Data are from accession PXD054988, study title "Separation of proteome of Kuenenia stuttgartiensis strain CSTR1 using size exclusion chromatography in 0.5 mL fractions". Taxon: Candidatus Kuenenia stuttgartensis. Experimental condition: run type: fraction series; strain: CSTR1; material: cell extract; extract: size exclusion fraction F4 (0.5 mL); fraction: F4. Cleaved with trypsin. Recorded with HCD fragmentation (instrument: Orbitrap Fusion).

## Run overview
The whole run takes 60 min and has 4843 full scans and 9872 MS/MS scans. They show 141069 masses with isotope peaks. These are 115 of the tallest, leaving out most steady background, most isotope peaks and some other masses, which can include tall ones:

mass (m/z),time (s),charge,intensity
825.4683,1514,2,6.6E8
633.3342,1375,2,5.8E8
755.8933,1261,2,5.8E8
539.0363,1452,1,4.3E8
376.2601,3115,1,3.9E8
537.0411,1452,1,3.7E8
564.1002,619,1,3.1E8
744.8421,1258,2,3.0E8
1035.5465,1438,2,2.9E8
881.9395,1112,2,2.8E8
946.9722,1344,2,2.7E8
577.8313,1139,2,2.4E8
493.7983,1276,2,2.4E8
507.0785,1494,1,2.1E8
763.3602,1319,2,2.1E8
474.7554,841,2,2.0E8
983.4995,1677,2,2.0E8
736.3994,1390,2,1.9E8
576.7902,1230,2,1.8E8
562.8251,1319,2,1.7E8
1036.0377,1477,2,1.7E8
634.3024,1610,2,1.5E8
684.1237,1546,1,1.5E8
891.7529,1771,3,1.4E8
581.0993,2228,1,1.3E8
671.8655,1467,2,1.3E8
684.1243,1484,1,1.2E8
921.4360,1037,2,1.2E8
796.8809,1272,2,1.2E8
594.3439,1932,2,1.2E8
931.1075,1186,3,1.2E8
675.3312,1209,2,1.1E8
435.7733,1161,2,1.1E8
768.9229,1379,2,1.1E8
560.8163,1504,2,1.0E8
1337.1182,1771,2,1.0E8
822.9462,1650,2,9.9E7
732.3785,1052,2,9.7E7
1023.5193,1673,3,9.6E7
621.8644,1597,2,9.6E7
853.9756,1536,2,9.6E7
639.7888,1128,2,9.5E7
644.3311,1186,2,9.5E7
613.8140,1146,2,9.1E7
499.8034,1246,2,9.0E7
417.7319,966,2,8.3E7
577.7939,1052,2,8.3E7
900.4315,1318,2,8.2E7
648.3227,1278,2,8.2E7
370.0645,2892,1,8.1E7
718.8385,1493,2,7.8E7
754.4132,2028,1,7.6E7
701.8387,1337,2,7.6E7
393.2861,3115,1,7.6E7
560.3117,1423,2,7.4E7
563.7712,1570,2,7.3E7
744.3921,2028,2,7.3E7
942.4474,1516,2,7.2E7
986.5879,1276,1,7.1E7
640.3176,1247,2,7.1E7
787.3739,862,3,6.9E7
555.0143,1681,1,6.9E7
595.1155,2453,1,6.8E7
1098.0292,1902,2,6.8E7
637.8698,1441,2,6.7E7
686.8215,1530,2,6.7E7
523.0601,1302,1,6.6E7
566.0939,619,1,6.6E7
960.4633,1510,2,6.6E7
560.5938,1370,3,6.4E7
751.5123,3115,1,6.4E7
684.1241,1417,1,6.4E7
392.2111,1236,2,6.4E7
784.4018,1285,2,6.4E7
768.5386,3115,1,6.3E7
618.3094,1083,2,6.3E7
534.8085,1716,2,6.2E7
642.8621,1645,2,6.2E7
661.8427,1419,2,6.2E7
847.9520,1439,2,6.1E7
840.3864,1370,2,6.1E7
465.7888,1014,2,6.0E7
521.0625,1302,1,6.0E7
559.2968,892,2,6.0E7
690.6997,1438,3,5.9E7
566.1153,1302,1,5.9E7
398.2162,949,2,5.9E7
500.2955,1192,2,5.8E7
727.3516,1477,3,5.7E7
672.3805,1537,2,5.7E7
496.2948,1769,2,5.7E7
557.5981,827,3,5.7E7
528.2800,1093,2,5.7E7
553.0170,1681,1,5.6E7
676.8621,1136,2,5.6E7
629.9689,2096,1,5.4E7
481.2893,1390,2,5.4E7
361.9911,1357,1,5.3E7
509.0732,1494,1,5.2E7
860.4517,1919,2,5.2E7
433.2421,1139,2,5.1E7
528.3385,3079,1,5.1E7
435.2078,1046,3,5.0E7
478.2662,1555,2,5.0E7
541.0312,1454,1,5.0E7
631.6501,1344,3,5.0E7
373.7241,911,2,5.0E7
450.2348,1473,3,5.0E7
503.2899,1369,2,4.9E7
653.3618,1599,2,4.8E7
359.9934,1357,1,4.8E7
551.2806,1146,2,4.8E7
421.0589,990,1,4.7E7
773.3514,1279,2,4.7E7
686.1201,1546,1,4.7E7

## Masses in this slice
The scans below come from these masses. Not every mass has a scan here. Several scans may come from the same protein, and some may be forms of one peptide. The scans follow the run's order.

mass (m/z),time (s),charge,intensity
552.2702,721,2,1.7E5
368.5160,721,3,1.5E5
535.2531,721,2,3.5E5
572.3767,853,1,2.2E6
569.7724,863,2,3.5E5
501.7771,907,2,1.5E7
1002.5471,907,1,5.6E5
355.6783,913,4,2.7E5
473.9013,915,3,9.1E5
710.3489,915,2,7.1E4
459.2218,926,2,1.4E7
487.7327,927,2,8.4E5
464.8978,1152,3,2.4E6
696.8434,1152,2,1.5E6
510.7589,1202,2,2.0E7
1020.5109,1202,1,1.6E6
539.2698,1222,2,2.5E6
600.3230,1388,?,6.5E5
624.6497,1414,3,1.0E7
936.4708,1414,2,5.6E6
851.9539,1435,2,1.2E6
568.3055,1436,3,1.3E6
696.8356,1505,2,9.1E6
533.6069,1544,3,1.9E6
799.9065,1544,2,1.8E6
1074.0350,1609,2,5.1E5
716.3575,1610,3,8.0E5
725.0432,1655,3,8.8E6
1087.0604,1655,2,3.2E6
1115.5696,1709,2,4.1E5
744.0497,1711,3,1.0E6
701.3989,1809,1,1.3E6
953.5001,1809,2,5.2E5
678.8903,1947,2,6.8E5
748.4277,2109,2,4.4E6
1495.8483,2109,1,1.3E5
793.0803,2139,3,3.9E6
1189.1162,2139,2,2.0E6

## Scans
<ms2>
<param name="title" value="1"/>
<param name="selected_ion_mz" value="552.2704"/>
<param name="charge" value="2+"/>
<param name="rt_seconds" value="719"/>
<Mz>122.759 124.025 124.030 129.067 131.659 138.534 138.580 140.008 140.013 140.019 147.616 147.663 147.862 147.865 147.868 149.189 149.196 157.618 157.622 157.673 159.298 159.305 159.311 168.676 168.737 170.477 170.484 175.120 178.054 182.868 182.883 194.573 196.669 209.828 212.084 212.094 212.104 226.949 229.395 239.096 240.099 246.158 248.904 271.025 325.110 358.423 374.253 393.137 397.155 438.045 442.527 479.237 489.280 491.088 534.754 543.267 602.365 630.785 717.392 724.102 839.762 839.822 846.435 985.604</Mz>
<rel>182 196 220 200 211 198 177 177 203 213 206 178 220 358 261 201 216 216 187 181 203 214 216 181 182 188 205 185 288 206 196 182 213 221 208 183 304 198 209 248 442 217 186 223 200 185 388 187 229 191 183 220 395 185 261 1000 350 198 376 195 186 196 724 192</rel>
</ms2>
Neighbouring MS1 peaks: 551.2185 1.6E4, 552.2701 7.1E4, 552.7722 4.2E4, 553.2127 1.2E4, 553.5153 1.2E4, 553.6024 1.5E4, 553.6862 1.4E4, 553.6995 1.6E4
Sequences that fit:
- EQEDLDKAR (very strong, 99%)
Source protein: PpiC domain-containing protein (kuste3099, Q1Q1H0, Kuenenia stuttgartiensis)
Ions assigned: 175.120 is y1 | 240.099 is b2-18 | 246.158 is y2 | 374.253 is y3 | 479.237 is y8-17^2 | 489.280 is y4 | 543.267 is prec-18^2 | 602.365 is y5 | 717.392 is y6 | 846.435 is y7

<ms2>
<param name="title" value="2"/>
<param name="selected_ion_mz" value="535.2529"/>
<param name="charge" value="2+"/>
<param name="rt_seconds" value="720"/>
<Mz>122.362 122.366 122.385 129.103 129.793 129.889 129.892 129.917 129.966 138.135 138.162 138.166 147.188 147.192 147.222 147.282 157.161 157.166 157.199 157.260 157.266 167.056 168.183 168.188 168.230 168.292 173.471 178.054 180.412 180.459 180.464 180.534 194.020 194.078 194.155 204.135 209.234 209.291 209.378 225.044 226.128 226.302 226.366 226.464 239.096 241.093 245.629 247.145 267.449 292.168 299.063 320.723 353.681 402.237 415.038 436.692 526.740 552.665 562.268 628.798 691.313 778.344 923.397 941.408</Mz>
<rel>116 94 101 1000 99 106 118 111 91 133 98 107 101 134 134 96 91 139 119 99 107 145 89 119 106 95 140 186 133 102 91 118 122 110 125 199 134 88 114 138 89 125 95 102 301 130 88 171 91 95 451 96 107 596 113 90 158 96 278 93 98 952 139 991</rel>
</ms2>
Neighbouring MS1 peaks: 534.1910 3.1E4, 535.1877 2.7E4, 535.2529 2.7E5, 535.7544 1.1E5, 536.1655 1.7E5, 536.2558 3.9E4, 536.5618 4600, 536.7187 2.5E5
Sequences that fit:
- KYSEC[+57.0215]PTGK (very strong, 99%)
Source protein: PpiC domain-containing protein (kuste3099, Q1Q1H0, Kuenenia stuttgartiensis)
Ions assigned: 129.103 is y1-18 | 204.135 is y2 | 292.168 is b2 | 402.237 is y4 | 526.740 is prec-17^2 | 562.268 is y5 | 691.313 is y6 | 778.344 is y7 | 923.397 is b8 | 941.408 is y8

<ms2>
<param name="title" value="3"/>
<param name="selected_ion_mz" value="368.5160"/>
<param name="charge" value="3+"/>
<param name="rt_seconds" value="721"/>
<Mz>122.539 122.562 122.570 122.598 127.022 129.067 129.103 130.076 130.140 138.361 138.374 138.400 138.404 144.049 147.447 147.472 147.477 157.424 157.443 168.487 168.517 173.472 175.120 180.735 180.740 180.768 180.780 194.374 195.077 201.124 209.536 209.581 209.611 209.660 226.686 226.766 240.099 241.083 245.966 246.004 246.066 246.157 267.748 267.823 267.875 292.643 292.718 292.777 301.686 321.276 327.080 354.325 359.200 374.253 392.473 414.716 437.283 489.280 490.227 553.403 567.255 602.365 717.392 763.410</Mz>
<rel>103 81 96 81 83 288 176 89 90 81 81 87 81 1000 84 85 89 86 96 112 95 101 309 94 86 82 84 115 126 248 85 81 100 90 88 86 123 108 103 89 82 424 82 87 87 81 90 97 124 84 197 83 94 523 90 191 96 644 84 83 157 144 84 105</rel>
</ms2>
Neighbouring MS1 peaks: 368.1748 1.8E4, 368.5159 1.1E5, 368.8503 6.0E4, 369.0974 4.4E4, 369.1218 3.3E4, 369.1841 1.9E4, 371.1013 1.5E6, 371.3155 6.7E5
Same neutral mass as scan 1, at another charge and at about the same time. The peaks in common include scan 1's y1, y2, y3, y4, y5 and y6.
Sequences that fit:
- EQEDLDKAR (very strong, 99%)
Source protein: PpiC domain-containing protein (kuste3099, Q1Q1H0, Kuenenia stuttgartiensis)
Ions assigned: 175.120 is y1 | 240.099 is b2-18 | 241.083 is b2-17 | 246.157 is y2 | 301.686 is y5^2 | 359.200 is y6^2 | 374.253 is y3 | 414.716 is y7-18^2 | 489.280 is y4 | 602.365 is y5 | 717.392 is y6

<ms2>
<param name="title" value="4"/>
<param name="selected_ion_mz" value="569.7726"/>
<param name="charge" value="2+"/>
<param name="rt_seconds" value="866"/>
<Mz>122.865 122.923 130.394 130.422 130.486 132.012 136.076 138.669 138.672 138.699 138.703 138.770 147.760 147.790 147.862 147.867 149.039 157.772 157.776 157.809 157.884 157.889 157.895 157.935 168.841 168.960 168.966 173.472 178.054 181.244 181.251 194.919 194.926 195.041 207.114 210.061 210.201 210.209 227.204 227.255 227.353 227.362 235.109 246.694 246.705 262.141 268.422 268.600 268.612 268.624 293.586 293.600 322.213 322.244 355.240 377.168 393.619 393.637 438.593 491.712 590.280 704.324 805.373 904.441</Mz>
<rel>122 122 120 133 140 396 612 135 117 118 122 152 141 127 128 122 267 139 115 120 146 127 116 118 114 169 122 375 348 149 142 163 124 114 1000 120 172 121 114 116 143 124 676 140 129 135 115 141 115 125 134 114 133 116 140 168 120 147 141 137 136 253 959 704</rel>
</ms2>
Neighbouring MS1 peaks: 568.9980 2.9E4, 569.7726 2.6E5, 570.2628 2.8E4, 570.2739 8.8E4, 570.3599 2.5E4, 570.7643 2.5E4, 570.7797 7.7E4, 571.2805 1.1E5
Sequences that fit:
- AYVTNNVDDK (very strong, 99%)
Source protein: PpiC domain-containing protein (kuste3099, Q1Q1H0, Kuenenia stuttgartiensis)
Ions assigned: 136.076 is immonium Y | 207.114 is a2 | 235.109 is b2 | 262.141 is y2 | 377.168 is y3 | 590.280 is y5 | 704.324 is y6 | 805.373 is y7 | 904.441 is y8

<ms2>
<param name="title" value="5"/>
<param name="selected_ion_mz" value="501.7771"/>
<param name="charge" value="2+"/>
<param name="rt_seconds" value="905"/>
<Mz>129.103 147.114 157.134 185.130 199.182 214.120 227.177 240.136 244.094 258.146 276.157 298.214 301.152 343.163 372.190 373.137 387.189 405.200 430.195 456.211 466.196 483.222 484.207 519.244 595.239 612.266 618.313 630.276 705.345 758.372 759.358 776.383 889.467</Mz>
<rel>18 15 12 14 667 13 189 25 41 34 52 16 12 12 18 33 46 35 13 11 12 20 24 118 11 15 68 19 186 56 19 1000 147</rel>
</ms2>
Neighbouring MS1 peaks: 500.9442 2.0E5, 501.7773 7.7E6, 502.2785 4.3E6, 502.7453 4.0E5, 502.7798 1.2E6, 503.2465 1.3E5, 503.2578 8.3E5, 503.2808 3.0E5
Sequences that fit:
- IIASVNEEK (very strong, 99%)
Source protein: PpiC domain-containing protein (kuste3099, Q1Q1H0, Kuenenia stuttgartiensis)
Ions assigned: 129.103 is y1-18 | 147.114 is y1 | 157.134 is int IA-28 | 185.130 is int IA | 199.182 is a2 | 214.120 is int VN | 227.177 is b2 | 244.094 is int NE | 258.146 is y2-18 | 276.157 is y2 | 298.214 is b3 | 301.152 is int SVN | 343.163 is int VNE | 372.190 is int ASVN | 373.137 is int NEE | 387.189 is y3-18 | 405.200 is y3 | 430.195 is int SVNE | 519.244 is y4 | 618.313 is y5 | 705.345 is y6 | 758.372 is y7-18 | 759.358 is y7-17 | 776.383 is y7 | 889.467 is y8

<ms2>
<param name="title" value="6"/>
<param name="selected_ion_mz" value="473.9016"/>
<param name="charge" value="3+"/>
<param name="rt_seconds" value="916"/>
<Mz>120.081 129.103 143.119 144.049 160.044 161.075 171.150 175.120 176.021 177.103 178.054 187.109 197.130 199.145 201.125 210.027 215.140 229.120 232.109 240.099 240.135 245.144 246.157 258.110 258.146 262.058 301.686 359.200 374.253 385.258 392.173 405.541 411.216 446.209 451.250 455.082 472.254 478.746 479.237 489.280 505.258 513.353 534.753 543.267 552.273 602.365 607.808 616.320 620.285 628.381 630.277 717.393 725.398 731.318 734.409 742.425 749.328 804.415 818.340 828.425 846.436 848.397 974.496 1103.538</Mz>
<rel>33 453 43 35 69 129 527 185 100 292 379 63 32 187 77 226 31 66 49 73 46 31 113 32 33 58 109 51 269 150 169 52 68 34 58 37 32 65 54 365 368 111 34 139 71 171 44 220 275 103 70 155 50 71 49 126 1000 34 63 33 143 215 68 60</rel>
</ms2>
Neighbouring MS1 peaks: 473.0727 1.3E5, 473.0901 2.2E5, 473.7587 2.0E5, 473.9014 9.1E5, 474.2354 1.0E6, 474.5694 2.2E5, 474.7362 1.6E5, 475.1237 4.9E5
Compared with scan 1, the neutral mass is about 316.16 Da heavier. Shared peaks include that scan's y1, y2, y3, y4, y5, y6 and y7.
Sequences that fit:
- GMKEQEDLDKAR (very strong, 99%)
Source protein: PpiC domain-containing protein (kuste3099, Q1Q1H0, Kuenenia stuttgartiensis)
Ions assigned: 161.075 is a2 | 175.120 is y1 | 245.144 is y4^2 | 246.157 is y2 | 301.686 is y5^2 | 359.200 is y6^2 | 374.253 is y3 | 411.216 is y10^3 | 446.209 is b4 | 472.254 is y4-17 | 478.746 is y8-18^2 | 479.237 is y8-17^2 | 489.280 is y4 | 543.267 is y9-18^2 | 552.273 is y9^2 | 602.365 is y5 | 607.808 is y10-17^2 | 616.320 is y10^2 | 717.393 is y6 | 818.340 is b7 | 828.425 is y7-18 | 846.436 is y7 | 974.496 is y8 | 1103.538 is y9

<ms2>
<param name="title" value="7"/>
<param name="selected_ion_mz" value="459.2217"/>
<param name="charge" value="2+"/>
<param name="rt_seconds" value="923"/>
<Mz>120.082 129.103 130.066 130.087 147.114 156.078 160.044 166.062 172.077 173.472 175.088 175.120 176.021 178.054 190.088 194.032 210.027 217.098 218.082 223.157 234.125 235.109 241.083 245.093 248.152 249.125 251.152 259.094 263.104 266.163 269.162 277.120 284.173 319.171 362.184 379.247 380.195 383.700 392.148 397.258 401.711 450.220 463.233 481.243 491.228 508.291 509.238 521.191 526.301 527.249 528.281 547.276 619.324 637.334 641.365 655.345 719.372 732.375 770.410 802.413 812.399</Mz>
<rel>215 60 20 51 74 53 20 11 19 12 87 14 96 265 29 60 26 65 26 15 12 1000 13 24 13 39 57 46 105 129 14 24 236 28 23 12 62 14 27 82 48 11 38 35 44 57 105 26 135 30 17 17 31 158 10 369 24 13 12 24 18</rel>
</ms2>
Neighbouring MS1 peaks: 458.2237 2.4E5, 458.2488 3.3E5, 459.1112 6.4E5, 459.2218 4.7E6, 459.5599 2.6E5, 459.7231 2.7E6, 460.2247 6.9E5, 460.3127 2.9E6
Sequences that fit:
- DFEEIHK (very strong, 99%)
Source protein: PpiC domain-containing protein (kuste3099, Q1Q1H0, Kuenenia stuttgartiensis)
Ions assigned: 120.082 is immonium F | 129.103 is y1-18 | 130.087 is y1-17 | 147.114 is y1 | 223.157 is int IH-28 | 235.109 is a2 | 241.083 is int EE-18 | 245.093 is b2-18 | 249.125 is int FE-28 | 251.152 is int IH | 259.094 is int EE | 263.104 is b2 | 266.163 is y2-18 | 277.120 is int FE | 284.173 is y2 | 319.171 is y5-18^2 | 362.184 is int EIH-18 | 379.247 is y3-18 | 380.195 is int EIH | 392.148 is b3 | 397.258 is y3 | 401.711 is y6^2 | 450.220 is prec-18^2 | 508.291 is y4-18 | 509.238 is int EEIH | 521.191 is b4 | 526.301 is y4 | 637.334 is y5-18 | 655.345 is y5 | 802.413 is y6

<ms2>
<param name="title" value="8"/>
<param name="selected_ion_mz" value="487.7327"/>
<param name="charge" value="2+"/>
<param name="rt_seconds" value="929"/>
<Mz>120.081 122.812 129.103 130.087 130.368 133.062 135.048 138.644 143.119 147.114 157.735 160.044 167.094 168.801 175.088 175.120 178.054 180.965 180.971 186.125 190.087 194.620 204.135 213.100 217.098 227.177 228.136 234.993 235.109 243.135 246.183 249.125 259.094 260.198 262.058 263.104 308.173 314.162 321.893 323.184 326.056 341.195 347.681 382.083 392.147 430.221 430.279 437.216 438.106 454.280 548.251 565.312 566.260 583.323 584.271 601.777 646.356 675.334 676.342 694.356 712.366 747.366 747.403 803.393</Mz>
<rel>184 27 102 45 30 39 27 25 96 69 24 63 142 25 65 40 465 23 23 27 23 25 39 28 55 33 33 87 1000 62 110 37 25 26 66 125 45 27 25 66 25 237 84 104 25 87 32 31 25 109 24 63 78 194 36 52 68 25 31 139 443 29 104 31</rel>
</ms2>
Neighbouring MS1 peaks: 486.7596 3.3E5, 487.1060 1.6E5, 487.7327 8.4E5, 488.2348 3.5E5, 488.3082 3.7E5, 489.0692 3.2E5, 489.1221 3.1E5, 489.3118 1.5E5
Relative to scan 7, this peptide measures about 57.02 Da heavier. The peaks in common include scan 7's b2, b3 and y1. Shifted by that mass, divided by the ion's charge: scan 7's y2 to 341.195, y3 to 454.280, y4 to 583.323, y5 to 712.366, y6^2 to 430.221.
Sequences that fit:
- DFEEIH[+57.0215]K (moderate, 75%)
- none of these (very weak, 25%)
Source protein: PpiC domain-containing protein (kuste3099, Q1Q1H0, Kuenenia stuttgartiensis), if the peptide is right
Ions assigned: 120.081 is immonium F | 129.103 is y1-18 | 130.087 is y1-17 | 147.114 is y1 | 235.109 is a2 | 243.135 is int EI | 259.094 is int EE | 263.104 is b2 | 308.173 is int IH[+57.0215] | 323.184 is y2-18 | 341.195 is y2 | 347.681 is y5-18^2 | 392.147 is b3 | 430.221 is y6^2 | 437.216 is int EIH[+57.0215] | 454.280 is y3 | 565.312 is y4-18 | 566.260 is int EEIH[+57.0215] | 583.323 is y4 | 694.356 is y5-18 | 712.366 is y5

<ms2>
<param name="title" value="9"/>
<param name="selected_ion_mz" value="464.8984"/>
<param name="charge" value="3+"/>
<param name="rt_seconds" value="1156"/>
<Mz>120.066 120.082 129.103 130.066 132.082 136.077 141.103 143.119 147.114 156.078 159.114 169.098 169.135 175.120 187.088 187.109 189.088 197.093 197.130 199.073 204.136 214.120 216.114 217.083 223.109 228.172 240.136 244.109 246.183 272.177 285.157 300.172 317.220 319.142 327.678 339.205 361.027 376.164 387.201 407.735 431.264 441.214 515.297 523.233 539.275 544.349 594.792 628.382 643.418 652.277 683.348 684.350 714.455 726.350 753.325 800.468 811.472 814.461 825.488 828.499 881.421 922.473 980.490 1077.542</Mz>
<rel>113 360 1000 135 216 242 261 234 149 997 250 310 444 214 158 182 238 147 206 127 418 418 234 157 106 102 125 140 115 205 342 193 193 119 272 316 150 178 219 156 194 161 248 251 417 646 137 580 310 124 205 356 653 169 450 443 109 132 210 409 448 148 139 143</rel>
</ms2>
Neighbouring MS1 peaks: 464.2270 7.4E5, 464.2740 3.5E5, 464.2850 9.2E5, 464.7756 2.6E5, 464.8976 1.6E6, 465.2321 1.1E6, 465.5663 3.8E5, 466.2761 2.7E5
Sequences that fit:
- VSEPVKTEFGYH (very strong, 99%)
Source protein: PpiC domain-containing protein (kuste3099, Q1Q1H0, Kuenenia stuttgartiensis)
Ions assigned: 120.082 is immonium F | 136.077 is immonium Y | 156.078 is y1 | 159.114 is a2 | 169.098 is b2-18 | 187.109 is b2 | 319.142 is y2 | 376.164 is y3 | 441.214 is y7^2 | 523.233 is y4 | 539.275 is y9^2 | 594.792 is y10-18^2 | 652.277 is y5 | 753.325 is y6 | 881.421 is y7 | 980.490 is y8 | 1077.542 is y9

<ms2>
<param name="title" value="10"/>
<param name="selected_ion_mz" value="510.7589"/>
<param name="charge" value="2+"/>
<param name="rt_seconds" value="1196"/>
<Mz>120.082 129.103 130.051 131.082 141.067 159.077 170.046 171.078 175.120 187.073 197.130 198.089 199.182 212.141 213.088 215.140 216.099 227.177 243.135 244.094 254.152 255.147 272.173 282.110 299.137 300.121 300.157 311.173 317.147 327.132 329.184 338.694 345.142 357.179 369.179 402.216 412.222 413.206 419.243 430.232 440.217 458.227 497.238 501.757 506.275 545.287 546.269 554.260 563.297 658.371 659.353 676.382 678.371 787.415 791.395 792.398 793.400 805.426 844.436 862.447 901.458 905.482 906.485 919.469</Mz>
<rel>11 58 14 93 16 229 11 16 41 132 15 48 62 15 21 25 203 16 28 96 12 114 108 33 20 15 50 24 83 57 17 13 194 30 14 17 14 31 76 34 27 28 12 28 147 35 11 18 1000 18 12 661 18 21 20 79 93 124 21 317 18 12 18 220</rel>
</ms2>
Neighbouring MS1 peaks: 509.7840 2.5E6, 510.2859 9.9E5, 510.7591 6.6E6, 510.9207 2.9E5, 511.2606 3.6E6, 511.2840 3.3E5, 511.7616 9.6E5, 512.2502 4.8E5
Sequences that fit:
- TGGELGSFPR (very strong, 99%)
Source protein: PpiC domain-containing protein (kuste3099, Q1Q1H0, Kuenenia stuttgartiensis)
Ions assigned: 120.082 is immonium F | 131.082 is a2 | 141.067 is b2-18 | 159.077 is b2 | 175.120 is y1 | 187.073 is int GE | 198.089 is b3-18 | 215.140 is int EL-28 | 216.099 is b3 | 243.135 is int EL | 244.094 is int GGE | 255.147 is y2-17 | 272.173 is y2 | 300.157 is int GEL | 317.147 is a4 | 327.132 is b4-18 | 338.694 is y6^2 | 345.142 is b4 | 357.179 is int GGEL | 402.216 is y3-17 | 419.243 is y3 | 430.232 is a5 | 440.217 is b5-18 | 458.227 is b5 | 497.238 is b6-18 | 501.757 is prec-18^2 | 506.275 is y4 | 545.287 is y5-18 | 546.269 is y5-17 | 563.297 is y5 | 658.371 is y6-18 | 659.353 is y6-17 | 676.382 is y6 | 787.415 is y7-18 | 805.426 is y7 | 844.436 is y8-18 | 862.447 is y8 | 901.458 is y9-18 | 919.469 is y9

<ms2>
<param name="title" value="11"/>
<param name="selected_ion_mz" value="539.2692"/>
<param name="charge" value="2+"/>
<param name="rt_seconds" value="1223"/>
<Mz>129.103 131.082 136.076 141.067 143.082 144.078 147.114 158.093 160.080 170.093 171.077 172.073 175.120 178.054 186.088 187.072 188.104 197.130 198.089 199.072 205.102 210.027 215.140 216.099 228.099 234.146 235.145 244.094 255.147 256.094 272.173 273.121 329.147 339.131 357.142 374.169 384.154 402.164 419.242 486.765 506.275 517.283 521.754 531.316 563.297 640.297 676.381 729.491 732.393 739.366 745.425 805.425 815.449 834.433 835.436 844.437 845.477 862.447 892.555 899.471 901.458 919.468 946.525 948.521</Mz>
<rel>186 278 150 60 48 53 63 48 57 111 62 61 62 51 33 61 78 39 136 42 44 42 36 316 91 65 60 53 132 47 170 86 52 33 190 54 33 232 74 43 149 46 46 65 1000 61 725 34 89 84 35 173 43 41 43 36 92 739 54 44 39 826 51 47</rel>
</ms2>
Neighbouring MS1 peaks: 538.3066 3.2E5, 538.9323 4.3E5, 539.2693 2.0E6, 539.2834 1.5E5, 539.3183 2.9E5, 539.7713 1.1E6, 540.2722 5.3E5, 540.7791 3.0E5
Compared with scan 10, this peptide measures about 57.02 Da heavier. Recurring here: scan 10's y2, y3, y4, y5, y6, y7, y8 and y9. Moved by the same mass: that scan's b2 to 216.099, b3 to 273.121, b4 to 402.164.
Sequences that fit:
- [+57.0215]-TGGELGSFPR (moderate, 75%)
- none of these (very weak, 25%)
Source protein: PpiC domain-containing protein (kuste3099, Q1Q1H0, Kuenenia stuttgartiensis), if the peptide is right
Ions assigned: 131.082 is a1 | 158.093 is y1-17 | 175.120 is y1 | 187.072 is int GE | 188.104 is a2 | 198.089 is b2-18 | 216.099 is b2 | 244.094 is int GGE | 255.147 is y2-17 | 272.173 is y2 | 273.121 is b3 | 374.169 is a4 | 384.154 is b4-18 | 402.164 is b4 | 419.242 is y3 | 506.275 is y4 | 563.297 is y5 | 676.381 is y6 | 805.425 is y7 | 844.437 is y8-18 | 862.447 is y8 | 901.458 is y9-18 | 919.468 is y9

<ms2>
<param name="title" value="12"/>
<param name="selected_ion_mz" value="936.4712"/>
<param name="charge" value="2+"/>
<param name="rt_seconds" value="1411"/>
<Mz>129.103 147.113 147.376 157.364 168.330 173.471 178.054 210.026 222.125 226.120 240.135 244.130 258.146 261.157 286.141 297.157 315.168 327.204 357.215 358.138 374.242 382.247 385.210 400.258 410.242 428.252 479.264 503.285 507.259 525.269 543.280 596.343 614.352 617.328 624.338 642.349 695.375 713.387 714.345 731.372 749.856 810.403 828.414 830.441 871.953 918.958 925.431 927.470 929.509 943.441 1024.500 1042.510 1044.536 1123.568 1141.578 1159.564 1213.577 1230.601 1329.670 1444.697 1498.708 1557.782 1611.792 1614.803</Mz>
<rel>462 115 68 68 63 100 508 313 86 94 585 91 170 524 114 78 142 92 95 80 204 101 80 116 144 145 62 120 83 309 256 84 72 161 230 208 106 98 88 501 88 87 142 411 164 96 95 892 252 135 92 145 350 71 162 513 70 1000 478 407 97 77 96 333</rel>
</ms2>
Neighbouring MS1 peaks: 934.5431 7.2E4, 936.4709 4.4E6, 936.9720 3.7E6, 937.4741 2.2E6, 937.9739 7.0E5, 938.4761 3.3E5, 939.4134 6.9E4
Sequences that fit:
- EKGLDVADDVVNNEINK (very strong, 99%)
Source protein: PpiC domain-containing protein (kuste3099, Q1Q1H0, Kuenenia stuttgartiensis)
Ions assigned: 129.103 is y1-18 | 147.113 is y1 | 240.135 is b2-18 | 244.130 is y2-17 | 258.146 is b2 | 261.157 is y2 | 286.141 is int GLD | 297.157 is b3-18 | 315.168 is b3 | 357.215 is y3-17 | 358.138 is int NNE | 374.242 is y3 | 385.210 is int GLDV | 400.258 is a4 | 410.242 is b4-18 | 428.252 is b4 | 503.285 is y4 | 525.269 is b5-18 | 543.280 is b5 | 614.352 is a6 | 617.328 is y5 | 624.338 is b6-18 | 642.349 is b6 | 695.375 is b7-18 | 713.387 is b7 | 714.345 is y6-17 | 731.372 is y6 | 749.856 is b14^2 | 810.403 is b8-18 | 828.414 is b8 | 830.441 is y7 | 871.953 is y16^2 | 925.431 is b9-18 | 927.470 is prec-18^2 | 929.509 is y8 | 943.441 is b9 | 1024.500 is b10-18 | 1042.510 is b10 | 1044.536 is y9 | 1123.568 is b11-18 | 1141.578 is b11 | 1159.564 is y10 | 1213.577 is y11-17 | 1230.601 is y11 | 1329.670 is y12 | 1444.697 is y13 | 1498.708 is b14 | 1557.782 is y14 | 1611.792 is b15 | 1614.803 is y15

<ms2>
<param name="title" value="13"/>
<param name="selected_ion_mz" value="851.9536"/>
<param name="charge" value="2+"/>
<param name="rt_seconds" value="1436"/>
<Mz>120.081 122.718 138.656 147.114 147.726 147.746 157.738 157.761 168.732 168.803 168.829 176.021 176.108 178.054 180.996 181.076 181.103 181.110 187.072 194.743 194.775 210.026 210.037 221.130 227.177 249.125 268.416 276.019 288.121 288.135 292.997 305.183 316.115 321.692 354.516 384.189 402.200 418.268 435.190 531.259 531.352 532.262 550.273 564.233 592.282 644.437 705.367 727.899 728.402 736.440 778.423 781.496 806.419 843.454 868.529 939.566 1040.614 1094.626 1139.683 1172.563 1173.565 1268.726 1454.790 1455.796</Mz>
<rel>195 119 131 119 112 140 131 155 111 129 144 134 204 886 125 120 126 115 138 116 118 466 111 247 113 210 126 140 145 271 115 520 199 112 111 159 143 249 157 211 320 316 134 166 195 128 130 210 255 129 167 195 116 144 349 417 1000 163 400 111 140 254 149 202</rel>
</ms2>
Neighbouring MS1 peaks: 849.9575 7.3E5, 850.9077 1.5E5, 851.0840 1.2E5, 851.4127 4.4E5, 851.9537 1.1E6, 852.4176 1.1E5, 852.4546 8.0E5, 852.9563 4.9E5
Sequences that fit:
- FTGEEVTASHILIGTK (very strong, 99%)
Source protein: PpiC domain-containing protein (kuste3099, Q1Q1H0, Kuenenia stuttgartiensis)
Ions assigned: 120.081 is immonium F | 147.114 is y1 | 187.072 is int GE | 221.130 is a2 | 227.177 is int IL | 249.125 is b2 | 288.121 is int TGE | 288.135 is b3-18 | 305.183 is y3 | 316.115 is int GEE | 418.268 is y4 | 435.190 is b4 | 531.352 is y5 | 564.233 is b5 | 644.437 is y6 | 727.899 is y14^2 | 728.402 is y14^2 isotope | 778.423 is y15^2 | 781.496 is y7 | 868.529 is y8 | 939.566 is y9 | 1040.614 is y10 | 1139.683 is y11 | 1172.563 is b11 | 1173.565 is b11 isotope | 1268.726 is y12 | 1454.790 is y14 | 1455.796 is y14 isotope

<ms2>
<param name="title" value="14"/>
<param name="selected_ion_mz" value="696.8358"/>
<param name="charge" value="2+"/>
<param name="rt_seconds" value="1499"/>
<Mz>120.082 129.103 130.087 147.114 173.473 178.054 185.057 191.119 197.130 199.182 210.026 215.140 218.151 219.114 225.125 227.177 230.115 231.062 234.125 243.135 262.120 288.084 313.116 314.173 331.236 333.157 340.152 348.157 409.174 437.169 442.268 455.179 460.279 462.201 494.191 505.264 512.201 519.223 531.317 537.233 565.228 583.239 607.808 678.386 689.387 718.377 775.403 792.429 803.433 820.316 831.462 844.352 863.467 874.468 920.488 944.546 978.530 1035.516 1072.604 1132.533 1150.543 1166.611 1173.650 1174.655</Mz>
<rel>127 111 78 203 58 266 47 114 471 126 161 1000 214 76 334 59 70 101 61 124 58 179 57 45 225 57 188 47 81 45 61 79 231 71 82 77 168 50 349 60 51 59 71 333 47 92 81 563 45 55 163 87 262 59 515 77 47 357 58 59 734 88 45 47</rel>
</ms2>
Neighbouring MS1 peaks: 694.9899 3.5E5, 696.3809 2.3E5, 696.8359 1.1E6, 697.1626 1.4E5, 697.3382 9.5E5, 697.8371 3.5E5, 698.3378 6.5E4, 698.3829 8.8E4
Sequences that fit:
- ELDN[+0.9840]GANFAELAK (very strong, 99%)
Source protein: PpiC domain-containing protein (kuste3099, Q1Q1H0, Kuenenia stuttgartiensis)
Ions assigned: 120.082 is immonium F | 129.103 is y1-18 | 130.087 is y1-17 | 147.114 is y1 | 191.119 is int FA-28 | 215.140 is a2 | 218.151 is y2 | 219.114 is int FA | 225.125 is b2-18 | 231.062 is int DN[+0.9840] | 234.125 is int NF-28 | 243.135 is b2 | 262.120 is int NF | 288.084 is int DN[+0.9840]G | 314.173 is int AEL | 331.236 is y3 | 333.157 is int ANF | 340.152 is b3-18 | 348.157 is int FAE | 442.268 is y4-18 | 455.179 is b4-18 | 460.279 is y4 | 462.201 is int NFAE | 512.201 is b5-18 | 531.317 is y5 | 583.239 is b6-18 | 678.386 is y6 | 775.403 is y7-17 | 792.429 is y7 | 844.352 is b8-18 | 863.467 is y8 | 920.488 is y9 | 1035.516 is y10 | 1132.533 is y11-18 | 1150.543 is y11

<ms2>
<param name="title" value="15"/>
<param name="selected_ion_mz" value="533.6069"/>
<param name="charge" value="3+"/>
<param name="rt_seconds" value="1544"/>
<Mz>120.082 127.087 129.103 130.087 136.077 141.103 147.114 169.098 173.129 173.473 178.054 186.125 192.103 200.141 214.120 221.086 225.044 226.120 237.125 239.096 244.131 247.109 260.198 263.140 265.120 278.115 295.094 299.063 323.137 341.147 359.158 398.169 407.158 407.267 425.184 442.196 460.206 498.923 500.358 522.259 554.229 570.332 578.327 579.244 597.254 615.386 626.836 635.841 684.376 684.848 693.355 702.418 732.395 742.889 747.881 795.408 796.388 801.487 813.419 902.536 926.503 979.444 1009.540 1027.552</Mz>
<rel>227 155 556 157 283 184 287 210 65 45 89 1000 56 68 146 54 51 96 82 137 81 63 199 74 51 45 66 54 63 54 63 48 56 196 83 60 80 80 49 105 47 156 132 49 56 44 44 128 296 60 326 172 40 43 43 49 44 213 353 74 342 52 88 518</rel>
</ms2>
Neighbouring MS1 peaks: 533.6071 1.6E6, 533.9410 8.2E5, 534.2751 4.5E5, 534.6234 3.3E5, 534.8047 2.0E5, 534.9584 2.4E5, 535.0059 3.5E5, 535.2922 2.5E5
Sequences that fit:
- NVDDKTLENYFIK (very strong, 99%)
Source protein: PpiC domain-containing protein (kuste3099, Q1Q1H0, Kuenenia stuttgartiensis)
Ions assigned: 120.082 is immonium F | 129.103 is y1-18 | 130.087 is y1-17 | 136.077 is immonium Y | 147.114 is y1 | 186.125 is a2 | 214.120 is b2 | 244.131 is int DK | 260.198 is y2 | 278.115 is int NY | 359.158 is int DDK | 407.158 is int ENY | 407.267 is y3 | 425.184 is int NYF | 460.206 is int DDKT | 554.229 is int ENYF | 570.332 is y4 | 578.327 is y9^2 | 626.836 is y10-18^2 | 635.841 is y10^2 | 684.376 is y5 | 684.848 is y11-17^2 | 693.355 is y11^2 | 742.889 is y12^2 | 795.408 is y6-18 | 796.388 is y6-17 | 813.419 is y6 | 926.503 is y7 | 1009.540 is y8-18 | 1027.552 is y8

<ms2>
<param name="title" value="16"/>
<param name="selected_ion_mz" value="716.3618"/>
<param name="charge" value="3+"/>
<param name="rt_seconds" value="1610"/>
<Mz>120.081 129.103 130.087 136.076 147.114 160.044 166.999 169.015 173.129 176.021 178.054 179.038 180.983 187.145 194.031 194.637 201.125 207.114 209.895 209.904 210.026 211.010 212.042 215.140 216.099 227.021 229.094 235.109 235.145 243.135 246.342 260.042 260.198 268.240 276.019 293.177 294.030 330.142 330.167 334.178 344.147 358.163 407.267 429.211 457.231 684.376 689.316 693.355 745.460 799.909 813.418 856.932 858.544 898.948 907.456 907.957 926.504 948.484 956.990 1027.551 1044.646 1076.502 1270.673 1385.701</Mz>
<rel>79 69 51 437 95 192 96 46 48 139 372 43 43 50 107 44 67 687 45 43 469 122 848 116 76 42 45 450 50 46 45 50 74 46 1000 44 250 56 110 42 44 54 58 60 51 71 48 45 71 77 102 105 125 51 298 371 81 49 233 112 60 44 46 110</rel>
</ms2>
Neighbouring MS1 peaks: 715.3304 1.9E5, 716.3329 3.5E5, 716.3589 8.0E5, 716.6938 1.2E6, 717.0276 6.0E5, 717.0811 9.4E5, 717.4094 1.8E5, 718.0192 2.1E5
Against scan 15, this peptide measures about 548.26 Da heavier. Recurring here: that scan's y1, y2, y3, y5, y6, y7, y8 and y11^2.
Sequences that fit:
- AYVTNNVDDKTLENYFIK (very strong, 99%)
Source protein: PpiC domain-containing protein (kuste3099, Q1Q1H0, Kuenenia stuttgartiensis)
Ions assigned: 120.081 is immonium F | 129.103 is y1-18 | 130.087 is y1-17 | 136.076 is immonium Y | 147.114 is y1 | 207.114 is a2 | 235.109 is b2 | 260.198 is y2 | 330.142 is int TNN | 334.178 is b3 | 407.267 is y3 | 429.211 is int VTNN | 684.376 is y5 | 693.355 is y11^2 | 799.909 is y13^2 | 813.418 is y6 | 856.932 is y14^2 | 898.948 is y15-17^2 | 907.456 is y15^2 | 907.957 is y15^2 isotope | 926.504 is y7 | 948.484 is y16-17^2 | 956.990 is y16^2 | 1027.551 is y8 | 1270.673 is y10 | 1385.701 is y11

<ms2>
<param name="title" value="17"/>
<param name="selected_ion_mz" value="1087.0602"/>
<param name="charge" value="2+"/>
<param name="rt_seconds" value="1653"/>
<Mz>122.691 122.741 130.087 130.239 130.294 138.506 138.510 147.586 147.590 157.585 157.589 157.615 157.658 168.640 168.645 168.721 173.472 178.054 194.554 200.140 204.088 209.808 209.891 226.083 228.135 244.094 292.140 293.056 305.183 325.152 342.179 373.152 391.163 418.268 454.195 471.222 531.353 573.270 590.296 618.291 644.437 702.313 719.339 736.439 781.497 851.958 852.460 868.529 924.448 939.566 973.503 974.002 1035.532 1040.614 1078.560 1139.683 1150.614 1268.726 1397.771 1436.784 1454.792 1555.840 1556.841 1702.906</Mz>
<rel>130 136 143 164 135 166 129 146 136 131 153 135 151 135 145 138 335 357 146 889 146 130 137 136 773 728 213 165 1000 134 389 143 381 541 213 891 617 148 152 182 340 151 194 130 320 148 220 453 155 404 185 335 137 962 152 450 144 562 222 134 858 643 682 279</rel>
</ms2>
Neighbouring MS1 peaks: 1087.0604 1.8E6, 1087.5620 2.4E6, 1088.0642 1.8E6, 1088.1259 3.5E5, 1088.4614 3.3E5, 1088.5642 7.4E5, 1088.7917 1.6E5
Relative to scan 13, the neutral mass is about 470.21 Da heavier. The peaks in common include that scan's y6, y7, y8, y9, y10, y11, y12 and y14. Shifted by that mass: that scan's b2 to 719.339 (b6 here).
Sequences that fit:
- NINEFTGEEVTASHILIGTK (very strong, 99%)
Source protein: PpiC domain-containing protein (kuste3099, Q1Q1H0, Kuenenia stuttgartiensis)
Ions assigned: 130.087 is y1-17 | 200.140 is a2 | 226.083 is int NE-18 | 228.135 is b2 | 244.094 is int NE | 305.183 is y3 | 325.152 is b3-17 | 342.179 is b3 | 373.152 is int NEF-18 | 391.163 is int NEF | 418.268 is y4 | 454.195 is b4-17 | 471.222 is b4 | 531.353 is y5 | 590.296 is a5 | 618.291 is b5 | 644.437 is y6 | 702.313 is b6-17 | 719.339 is b6 | 781.497 is y7 | 851.958 is y16^2 | 852.460 is y16^2 isotope | 868.529 is y8 | 939.566 is y9 | 973.503 is y18^2 | 974.002 is y18^2 isotope | 1040.614 is y10 | 1078.560 is prec-17^2 | 1139.683 is y11 | 1268.726 is y12 | 1397.771 is y13 | 1436.784 is y14-18 | 1454.792 is y14 | 1555.840 is y15 | 1556.841 is y15 isotope | 1702.906 is y16

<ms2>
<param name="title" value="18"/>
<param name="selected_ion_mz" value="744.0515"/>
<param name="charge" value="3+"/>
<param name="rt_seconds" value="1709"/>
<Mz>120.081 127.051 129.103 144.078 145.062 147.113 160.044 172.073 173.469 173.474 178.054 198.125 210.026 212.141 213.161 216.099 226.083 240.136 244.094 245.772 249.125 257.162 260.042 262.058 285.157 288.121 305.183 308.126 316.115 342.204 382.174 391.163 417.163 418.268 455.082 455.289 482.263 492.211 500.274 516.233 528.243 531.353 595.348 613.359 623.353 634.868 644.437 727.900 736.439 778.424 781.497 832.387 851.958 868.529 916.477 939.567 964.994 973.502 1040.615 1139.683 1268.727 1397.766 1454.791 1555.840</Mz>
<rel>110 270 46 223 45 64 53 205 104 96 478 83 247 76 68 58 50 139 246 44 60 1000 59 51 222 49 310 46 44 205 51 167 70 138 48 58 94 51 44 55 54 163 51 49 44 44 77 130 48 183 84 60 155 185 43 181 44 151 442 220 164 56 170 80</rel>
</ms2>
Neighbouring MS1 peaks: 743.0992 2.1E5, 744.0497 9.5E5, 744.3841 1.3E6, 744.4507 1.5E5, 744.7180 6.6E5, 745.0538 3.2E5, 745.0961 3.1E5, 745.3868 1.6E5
Compared with scan 17, this peptide measures about 57.03 Da heavier. Shared peaks include scan 17's y10, y11, y12, y13, y14, y15, y16^2 and y18^2. Moved by the same mass: that scan's b2 to 285.157, b4 to 528.243.
Sequences that fit:
- [+57.0215]-NINEFTGEEVTASHILIGTK (strong, 85%)
- none of these (very weak, 15%)
Source protein: PpiC domain-containing protein (kuste3099, Q1Q1H0, Kuenenia stuttgartiensis)
Ions assigned: 120.081 is immonium F | 129.103 is y1-18 | 144.078 is a1 | 147.113 is y1 | 172.073 is b1 | 216.099 is int NE-28 | 226.083 is int NE-18 | 244.094 is int NE | 249.125 is int FT | 257.162 is a2 | 285.157 is b2 | 288.121 is int TGE | 305.183 is y3 | 316.115 is int GEE | 382.174 is b3-17 | 391.163 is int NEF | 417.163 is int TGEE | 418.268 is y4 | 492.211 is int NEFT | 528.243 is b4 | 531.353 is y5 | 634.868 is y12^2 | 644.437 is y6 | 727.900 is y14^2 | 778.424 is y15^2 | 781.497 is y7 | 851.958 is y16^2 | 868.529 is y8 | 916.477 is y17^2 | 939.567 is y9 | 964.994 is y18-17^2 | 973.502 is y18^2 | 1040.615 is y10 | 1139.683 is y11 | 1268.727 is y12 | 1397.766 is y13 | 1454.791 is y14 | 1555.840 is y15

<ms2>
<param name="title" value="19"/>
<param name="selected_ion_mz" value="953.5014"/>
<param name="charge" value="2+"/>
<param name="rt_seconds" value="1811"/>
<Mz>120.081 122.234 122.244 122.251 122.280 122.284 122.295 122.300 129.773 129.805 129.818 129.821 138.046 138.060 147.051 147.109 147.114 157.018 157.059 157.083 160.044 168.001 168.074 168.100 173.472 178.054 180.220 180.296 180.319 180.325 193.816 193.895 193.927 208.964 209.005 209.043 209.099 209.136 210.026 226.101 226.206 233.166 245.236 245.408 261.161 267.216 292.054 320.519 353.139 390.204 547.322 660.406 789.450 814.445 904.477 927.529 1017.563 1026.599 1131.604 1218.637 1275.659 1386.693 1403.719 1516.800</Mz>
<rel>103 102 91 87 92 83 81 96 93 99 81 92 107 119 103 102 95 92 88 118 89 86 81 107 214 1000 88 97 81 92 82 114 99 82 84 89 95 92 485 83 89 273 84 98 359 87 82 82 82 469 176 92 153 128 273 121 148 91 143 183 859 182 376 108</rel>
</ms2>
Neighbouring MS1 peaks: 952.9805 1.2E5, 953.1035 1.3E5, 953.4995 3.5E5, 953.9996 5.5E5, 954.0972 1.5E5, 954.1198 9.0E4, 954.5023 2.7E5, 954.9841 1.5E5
Sequences that fit:
- FLEIQGSNIDELSTAIR (very strong, 99%)
Source protein: PpiC domain-containing protein (kuste3099, Q1Q1H0, Kuenenia stuttgartiensis)
Ions assigned: 120.081 is immonium F | 233.166 is a2 | 261.161 is b2 | 390.204 is b3 | 547.322 is y5 | 660.406 is y6 | 789.450 is y7 | 904.477 is y8 | 1017.563 is y9 | 1131.604 is y10 | 1218.637 is y11 | 1275.659 is y12 | 1386.693 is y13-17 | 1403.719 is y13 | 1516.800 is y14

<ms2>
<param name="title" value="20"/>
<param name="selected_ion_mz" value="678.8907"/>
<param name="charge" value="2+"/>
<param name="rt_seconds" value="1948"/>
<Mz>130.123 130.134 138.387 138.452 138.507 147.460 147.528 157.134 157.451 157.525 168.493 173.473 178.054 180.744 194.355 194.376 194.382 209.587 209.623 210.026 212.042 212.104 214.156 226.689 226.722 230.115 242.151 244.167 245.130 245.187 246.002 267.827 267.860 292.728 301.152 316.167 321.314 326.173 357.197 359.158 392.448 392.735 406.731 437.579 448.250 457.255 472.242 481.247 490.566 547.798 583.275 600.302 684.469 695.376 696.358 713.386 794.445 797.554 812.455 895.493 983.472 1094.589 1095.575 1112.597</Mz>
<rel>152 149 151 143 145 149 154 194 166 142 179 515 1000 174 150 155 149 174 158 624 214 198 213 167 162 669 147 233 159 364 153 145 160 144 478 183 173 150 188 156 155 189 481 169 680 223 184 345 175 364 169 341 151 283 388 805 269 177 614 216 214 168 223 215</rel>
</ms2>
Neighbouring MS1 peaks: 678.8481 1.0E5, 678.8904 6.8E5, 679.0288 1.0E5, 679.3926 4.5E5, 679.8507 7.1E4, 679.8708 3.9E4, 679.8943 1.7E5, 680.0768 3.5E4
Sequences that fit:
- QITEQLVTQAIL (very strong, 99%)
Source protein: PpiC domain-containing protein (kuste3099, Q1Q1H0, Kuenenia stuttgartiensis)
Ions assigned: 214.156 is a2 | 242.151 is b2 | 245.187 is y2 | 301.152 is int TQA | 326.173 is b3-17 | 359.158 is int TEQ | 472.242 is b4 | 583.275 is b5-17 | 600.302 is b5 | 695.376 is b6-18 | 696.358 is b6-17 | 713.386 is b6 | 794.445 is b7-18 | 812.455 is b7 | 895.493 is b8-18 | 1094.589 is b10-18 | 1095.575 is b10-17 | 1112.597 is b10

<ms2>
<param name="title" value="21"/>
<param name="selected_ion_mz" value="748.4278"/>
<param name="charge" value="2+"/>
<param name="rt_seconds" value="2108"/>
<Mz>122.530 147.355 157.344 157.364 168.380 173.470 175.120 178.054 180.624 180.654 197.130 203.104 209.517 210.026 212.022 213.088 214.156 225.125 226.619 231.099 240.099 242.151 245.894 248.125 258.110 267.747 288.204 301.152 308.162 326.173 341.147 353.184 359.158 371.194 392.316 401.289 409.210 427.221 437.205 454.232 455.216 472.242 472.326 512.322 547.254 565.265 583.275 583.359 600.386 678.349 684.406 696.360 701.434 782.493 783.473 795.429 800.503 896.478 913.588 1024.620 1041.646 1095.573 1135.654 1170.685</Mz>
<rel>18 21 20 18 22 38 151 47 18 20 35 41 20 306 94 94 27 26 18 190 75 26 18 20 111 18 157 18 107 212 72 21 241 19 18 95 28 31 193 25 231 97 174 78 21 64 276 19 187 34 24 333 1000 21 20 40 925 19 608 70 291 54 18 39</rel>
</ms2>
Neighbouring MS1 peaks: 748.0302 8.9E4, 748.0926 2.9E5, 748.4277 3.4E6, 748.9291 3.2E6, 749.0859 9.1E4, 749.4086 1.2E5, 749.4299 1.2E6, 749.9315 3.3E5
Sequences that fit:
- [-17.0265]-QITEQLVTQAILR (very strong, 99%)
Source protein: PpiC domain-containing protein (kuste3099, Q1Q1H0, Kuenenia stuttgartiensis)
Ions assigned: 175.120 is y1 | 197.130 is a2 | 203.104 is int TE-28 | 213.088 is int TE-18 | 214.156 is int QL-28 | 225.125 is b2 | 231.099 is int TE | 240.099 is int EQ-18 | 242.151 is int QL | 258.110 is int EQ | 288.204 is y2 | 301.152 is int TQA | 308.162 is b3-18 | 326.173 is b3 | 341.147 is int TEQ-18 | 353.184 is int EQL-18 | 359.158 is int TEQ | 371.194 is int EQL | 401.289 is y3 | 427.221 is a4 | 437.205 is b4-18 | 455.216 is b4 | 472.242 is int ITEQ | 472.326 is y4 | 512.322 is y9-18^2 | 565.265 is b5-18 | 583.275 is b5 | 583.359 is y5-17 | 600.386 is y5 | 678.349 is b6-18 | 684.406 is y6-17 | 696.360 is b6 | 701.434 is y6 | 782.493 is y7-18 | 783.473 is y7-17 | 795.429 is b7 | 800.503 is y7 | 896.478 is b8 | 913.588 is y8 | 1024.620 is y9-17 | 1041.646 is y9 | 1095.573 is b10 | 1170.685 is y10

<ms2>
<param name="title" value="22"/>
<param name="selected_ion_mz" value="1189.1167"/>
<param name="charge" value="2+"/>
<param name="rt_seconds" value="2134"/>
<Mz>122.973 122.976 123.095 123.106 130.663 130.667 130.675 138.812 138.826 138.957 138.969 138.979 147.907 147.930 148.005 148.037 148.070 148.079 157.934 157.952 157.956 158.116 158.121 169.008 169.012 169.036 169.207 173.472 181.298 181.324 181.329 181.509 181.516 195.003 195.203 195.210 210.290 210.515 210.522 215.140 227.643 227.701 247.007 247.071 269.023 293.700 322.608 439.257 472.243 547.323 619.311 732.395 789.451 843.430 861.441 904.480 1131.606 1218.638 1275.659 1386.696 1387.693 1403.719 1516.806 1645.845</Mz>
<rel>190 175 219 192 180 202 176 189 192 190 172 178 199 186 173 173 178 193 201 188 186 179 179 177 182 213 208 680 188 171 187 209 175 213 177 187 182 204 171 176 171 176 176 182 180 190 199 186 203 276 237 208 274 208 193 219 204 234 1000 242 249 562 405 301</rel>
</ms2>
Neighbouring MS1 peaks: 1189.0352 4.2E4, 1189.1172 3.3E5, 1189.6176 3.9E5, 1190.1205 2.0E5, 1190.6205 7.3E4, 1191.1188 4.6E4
Compared with scan 19, this peptide measures about 471.23 Da heavier. Shared peaks include scan 19's y5, y7, y8, y10, y11, y12, y13 and y14. Moved by the same mass: scan 19's b2 to 732.395 (b6 here), b3 to 861.441 (b7 here).
Sequences that fit:
- TLEQFLEIQGSNIDELSTAIR (very strong, 99%)
Source protein: PpiC domain-containing protein (kuste3099, Q1Q1H0, Kuenenia stuttgartiensis)
Ions assigned: 215.140 is b2 | 472.243 is b4 | 547.323 is y5 | 619.311 is b5 | 732.395 is b6 | 789.451 is y7 | 843.430 is b7-18 | 861.441 is b7 | 904.480 is y8 | 1131.606 is y10 | 1218.638 is y11 | 1275.659 is y12 | 1386.696 is y13-17 | 1387.693 is y13-17 isotope | 1403.719 is y13 | 1516.806 is y14 | 1645.845 is y15

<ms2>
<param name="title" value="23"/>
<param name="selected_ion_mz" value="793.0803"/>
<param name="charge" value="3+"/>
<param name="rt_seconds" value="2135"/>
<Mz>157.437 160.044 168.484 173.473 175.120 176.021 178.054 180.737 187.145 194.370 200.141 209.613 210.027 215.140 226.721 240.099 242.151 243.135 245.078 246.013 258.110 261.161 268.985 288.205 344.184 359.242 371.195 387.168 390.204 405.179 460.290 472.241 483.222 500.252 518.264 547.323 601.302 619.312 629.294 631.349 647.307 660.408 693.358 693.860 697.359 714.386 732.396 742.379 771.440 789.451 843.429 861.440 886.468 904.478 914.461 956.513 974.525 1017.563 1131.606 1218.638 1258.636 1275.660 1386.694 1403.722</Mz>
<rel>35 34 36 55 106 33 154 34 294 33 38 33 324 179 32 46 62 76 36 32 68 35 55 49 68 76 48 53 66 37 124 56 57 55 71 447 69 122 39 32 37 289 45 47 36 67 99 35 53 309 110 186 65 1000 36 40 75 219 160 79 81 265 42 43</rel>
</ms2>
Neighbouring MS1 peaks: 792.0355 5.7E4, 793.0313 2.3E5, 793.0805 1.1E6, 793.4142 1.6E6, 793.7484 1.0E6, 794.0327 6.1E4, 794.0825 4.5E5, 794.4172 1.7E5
Same neutral mass as scan 22, at another charge and at about the same time. Recurring here: that scan's b7, y5, y7, y8, y10, y11, y12 and y13.
Sequences that fit:
- TLEQFLEIQGSNIDELSTAIR (very strong, 99%)
Source protein: PpiC domain-containing protein (kuste3099, Q1Q1H0, Kuenenia stuttgartiensis)
Ions assigned: 175.120 is y1 | 187.145 is a2 | 215.140 is b2 | 240.099 is int EQ-18 | 242.151 is int IQ | 243.135 is int LE | 245.078 is int DE | 258.110 is int EQ | 261.161 is int FL | 288.205 is y2 | 344.184 is b3 | 359.242 is y3 | 371.195 is int LEQ | 387.168 is int EQF-18 | 390.204 is int FLE | 405.179 is int EQF | 460.290 is y4 | 472.241 is b4 | 518.264 is int LEQF | 547.323 is y5 | 601.302 is b5-18 | 619.312 is b5 | 660.408 is y6 | 693.358 is y13-18^2 | 693.860 is y13-18^2 isotope | 714.386 is b6-18 | 732.396 is b6 | 771.440 is y7-18 | 789.451 is y7 | 843.429 is b7-18 | 861.440 is b7 | 886.468 is y8-18 | 904.478 is y8 | 956.513 is b8-18 | 974.525 is b8 | 1017.563 is y9 | 1131.606 is y10 | 1218.638 is y11 | 1258.636 is y12-17 | 1275.660 is y12 | 1386.694 is y13-17 | 1403.722 is y13

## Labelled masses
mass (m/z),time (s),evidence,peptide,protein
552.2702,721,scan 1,EQEDLDKAR,PpiC domain-containing protein (Q1Q1H0)
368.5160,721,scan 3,EQEDLDKAR,PpiC domain-containing protein (Q1Q1H0)
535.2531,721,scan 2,KYSEC[+57.0215]PTGK,PpiC domain-containing protein (Q1Q1H0)
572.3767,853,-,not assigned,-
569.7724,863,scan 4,AYVTNNVDDK,PpiC domain-containing protein (Q1Q1H0)
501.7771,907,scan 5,IIASVNEEK,PpiC domain-containing protein (Q1Q1H0)
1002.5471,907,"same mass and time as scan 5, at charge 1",IIASVNEEK,PpiC domain-containing protein (Q1Q1H0)
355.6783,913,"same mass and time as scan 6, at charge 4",GMKEQEDLDKAR,PpiC domain-containing protein (Q1Q1H0)
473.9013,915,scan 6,GMKEQEDLDKAR,PpiC domain-containing protein (Q1Q1H0)
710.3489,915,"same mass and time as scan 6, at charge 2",GMKEQEDLDKAR,PpiC domain-containing protein (Q1Q1H0)
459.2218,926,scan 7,DFEEIHK,PpiC domain-containing protein (Q1Q1H0)
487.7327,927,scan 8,DFEEIH[+57.0215]K (uncertain),"PpiC domain-containing protein (Q1Q1H0), if the peptide is right"
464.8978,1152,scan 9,VSEPVKTEFGYH,PpiC domain-containing protein (Q1Q1H0)
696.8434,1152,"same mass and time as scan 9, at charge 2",VSEPVKTEFGYH,PpiC domain-containing protein (Q1Q1H0)
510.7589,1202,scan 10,TGGELGSFPR,PpiC domain-containing protein (Q1Q1H0)
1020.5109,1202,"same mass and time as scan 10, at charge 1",TGGELGSFPR,PpiC domain-containing protein (Q1Q1H0)
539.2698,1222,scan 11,[+57.0215]-TGGELGSFPR (uncertain),"PpiC domain-containing protein (Q1Q1H0), if the peptide is right"
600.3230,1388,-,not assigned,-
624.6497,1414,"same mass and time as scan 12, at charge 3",EKGLDVADDVVNNEINK,PpiC domain-containing protein (Q1Q1H0)
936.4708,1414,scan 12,EKGLDVADDVVNNEINK,PpiC domain-containing protein (Q1Q1H0)
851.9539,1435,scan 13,FTGEEVTASHILIGTK,PpiC domain-containing protein (Q1Q1H0)
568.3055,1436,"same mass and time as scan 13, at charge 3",FTGEEVTASHILIGTK,PpiC domain-containing protein (Q1Q1H0)
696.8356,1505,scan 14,ELDN[+0.9840]GANFAELAK,PpiC domain-containing protein (Q1Q1H0)
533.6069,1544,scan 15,NVDDKTLENYFIK,PpiC domain-containing protein (Q1Q1H0)
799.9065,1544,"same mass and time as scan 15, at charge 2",NVDDKTLENYFIK,PpiC domain-containing protein (Q1Q1H0)
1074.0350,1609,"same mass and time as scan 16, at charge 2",AYVTNNVDDKTLENYFIK,PpiC domain-containing protein (Q1Q1H0)
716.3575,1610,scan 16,AYVTNNVDDKTLENYFIK,PpiC domain-containing protein (Q1Q1H0)
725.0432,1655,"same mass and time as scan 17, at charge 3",NINEFTGEEVTASHILIGTK,PpiC domain-containing protein (Q1Q1H0)
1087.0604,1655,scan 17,NINEFTGEEVTASHILIGTK,PpiC domain-containing protein (Q1Q1H0)
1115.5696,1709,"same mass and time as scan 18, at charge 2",[+57.0215]-NINEFTGEEVTASHILIGTK,PpiC domain-containing protein (Q1Q1H0)
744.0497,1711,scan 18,[+57.0215]-NINEFTGEEVTASHILIGTK,PpiC domain-containing protein (Q1Q1H0)
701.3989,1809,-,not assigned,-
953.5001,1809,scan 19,FLEIQGSNIDELSTAIR,PpiC domain-containing protein (Q1Q1H0)
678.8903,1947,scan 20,QITEQLVTQAIL,PpiC domain-containing protein (Q1Q1H0)
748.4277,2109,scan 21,[-17.0265]-QITEQLVTQAILR,PpiC domain-containing protein (Q1Q1H0)
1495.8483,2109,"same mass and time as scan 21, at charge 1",[-17.0265]-QITEQLVTQAILR,PpiC domain-containing protein (Q1Q1H0)
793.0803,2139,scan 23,TLEQFLEIQGSNIDELSTAIR,PpiC domain-containing protein (Q1Q1H0)
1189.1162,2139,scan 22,TLEQFLEIQGSNIDELSTAIR,PpiC domain-containing protein (Q1Q1H0)

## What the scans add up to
- Scans 1, 2, 3, 4, 5, 6, 7, 9, 10, 12, 13, 14, 15, 16, 17, 18, 19, 20, 21, 22 and 23: 18 peptides of PpiC domain-containing protein (kuste3099, Q1Q1H0, Kuenenia stuttgartiensis). These scans cover residues 103-109, 144-152, 180-192, 197-213, 228-248, 255-304, 313-344 and 364-375 of its 424 residues. Scans 8 and 11 may belong here too.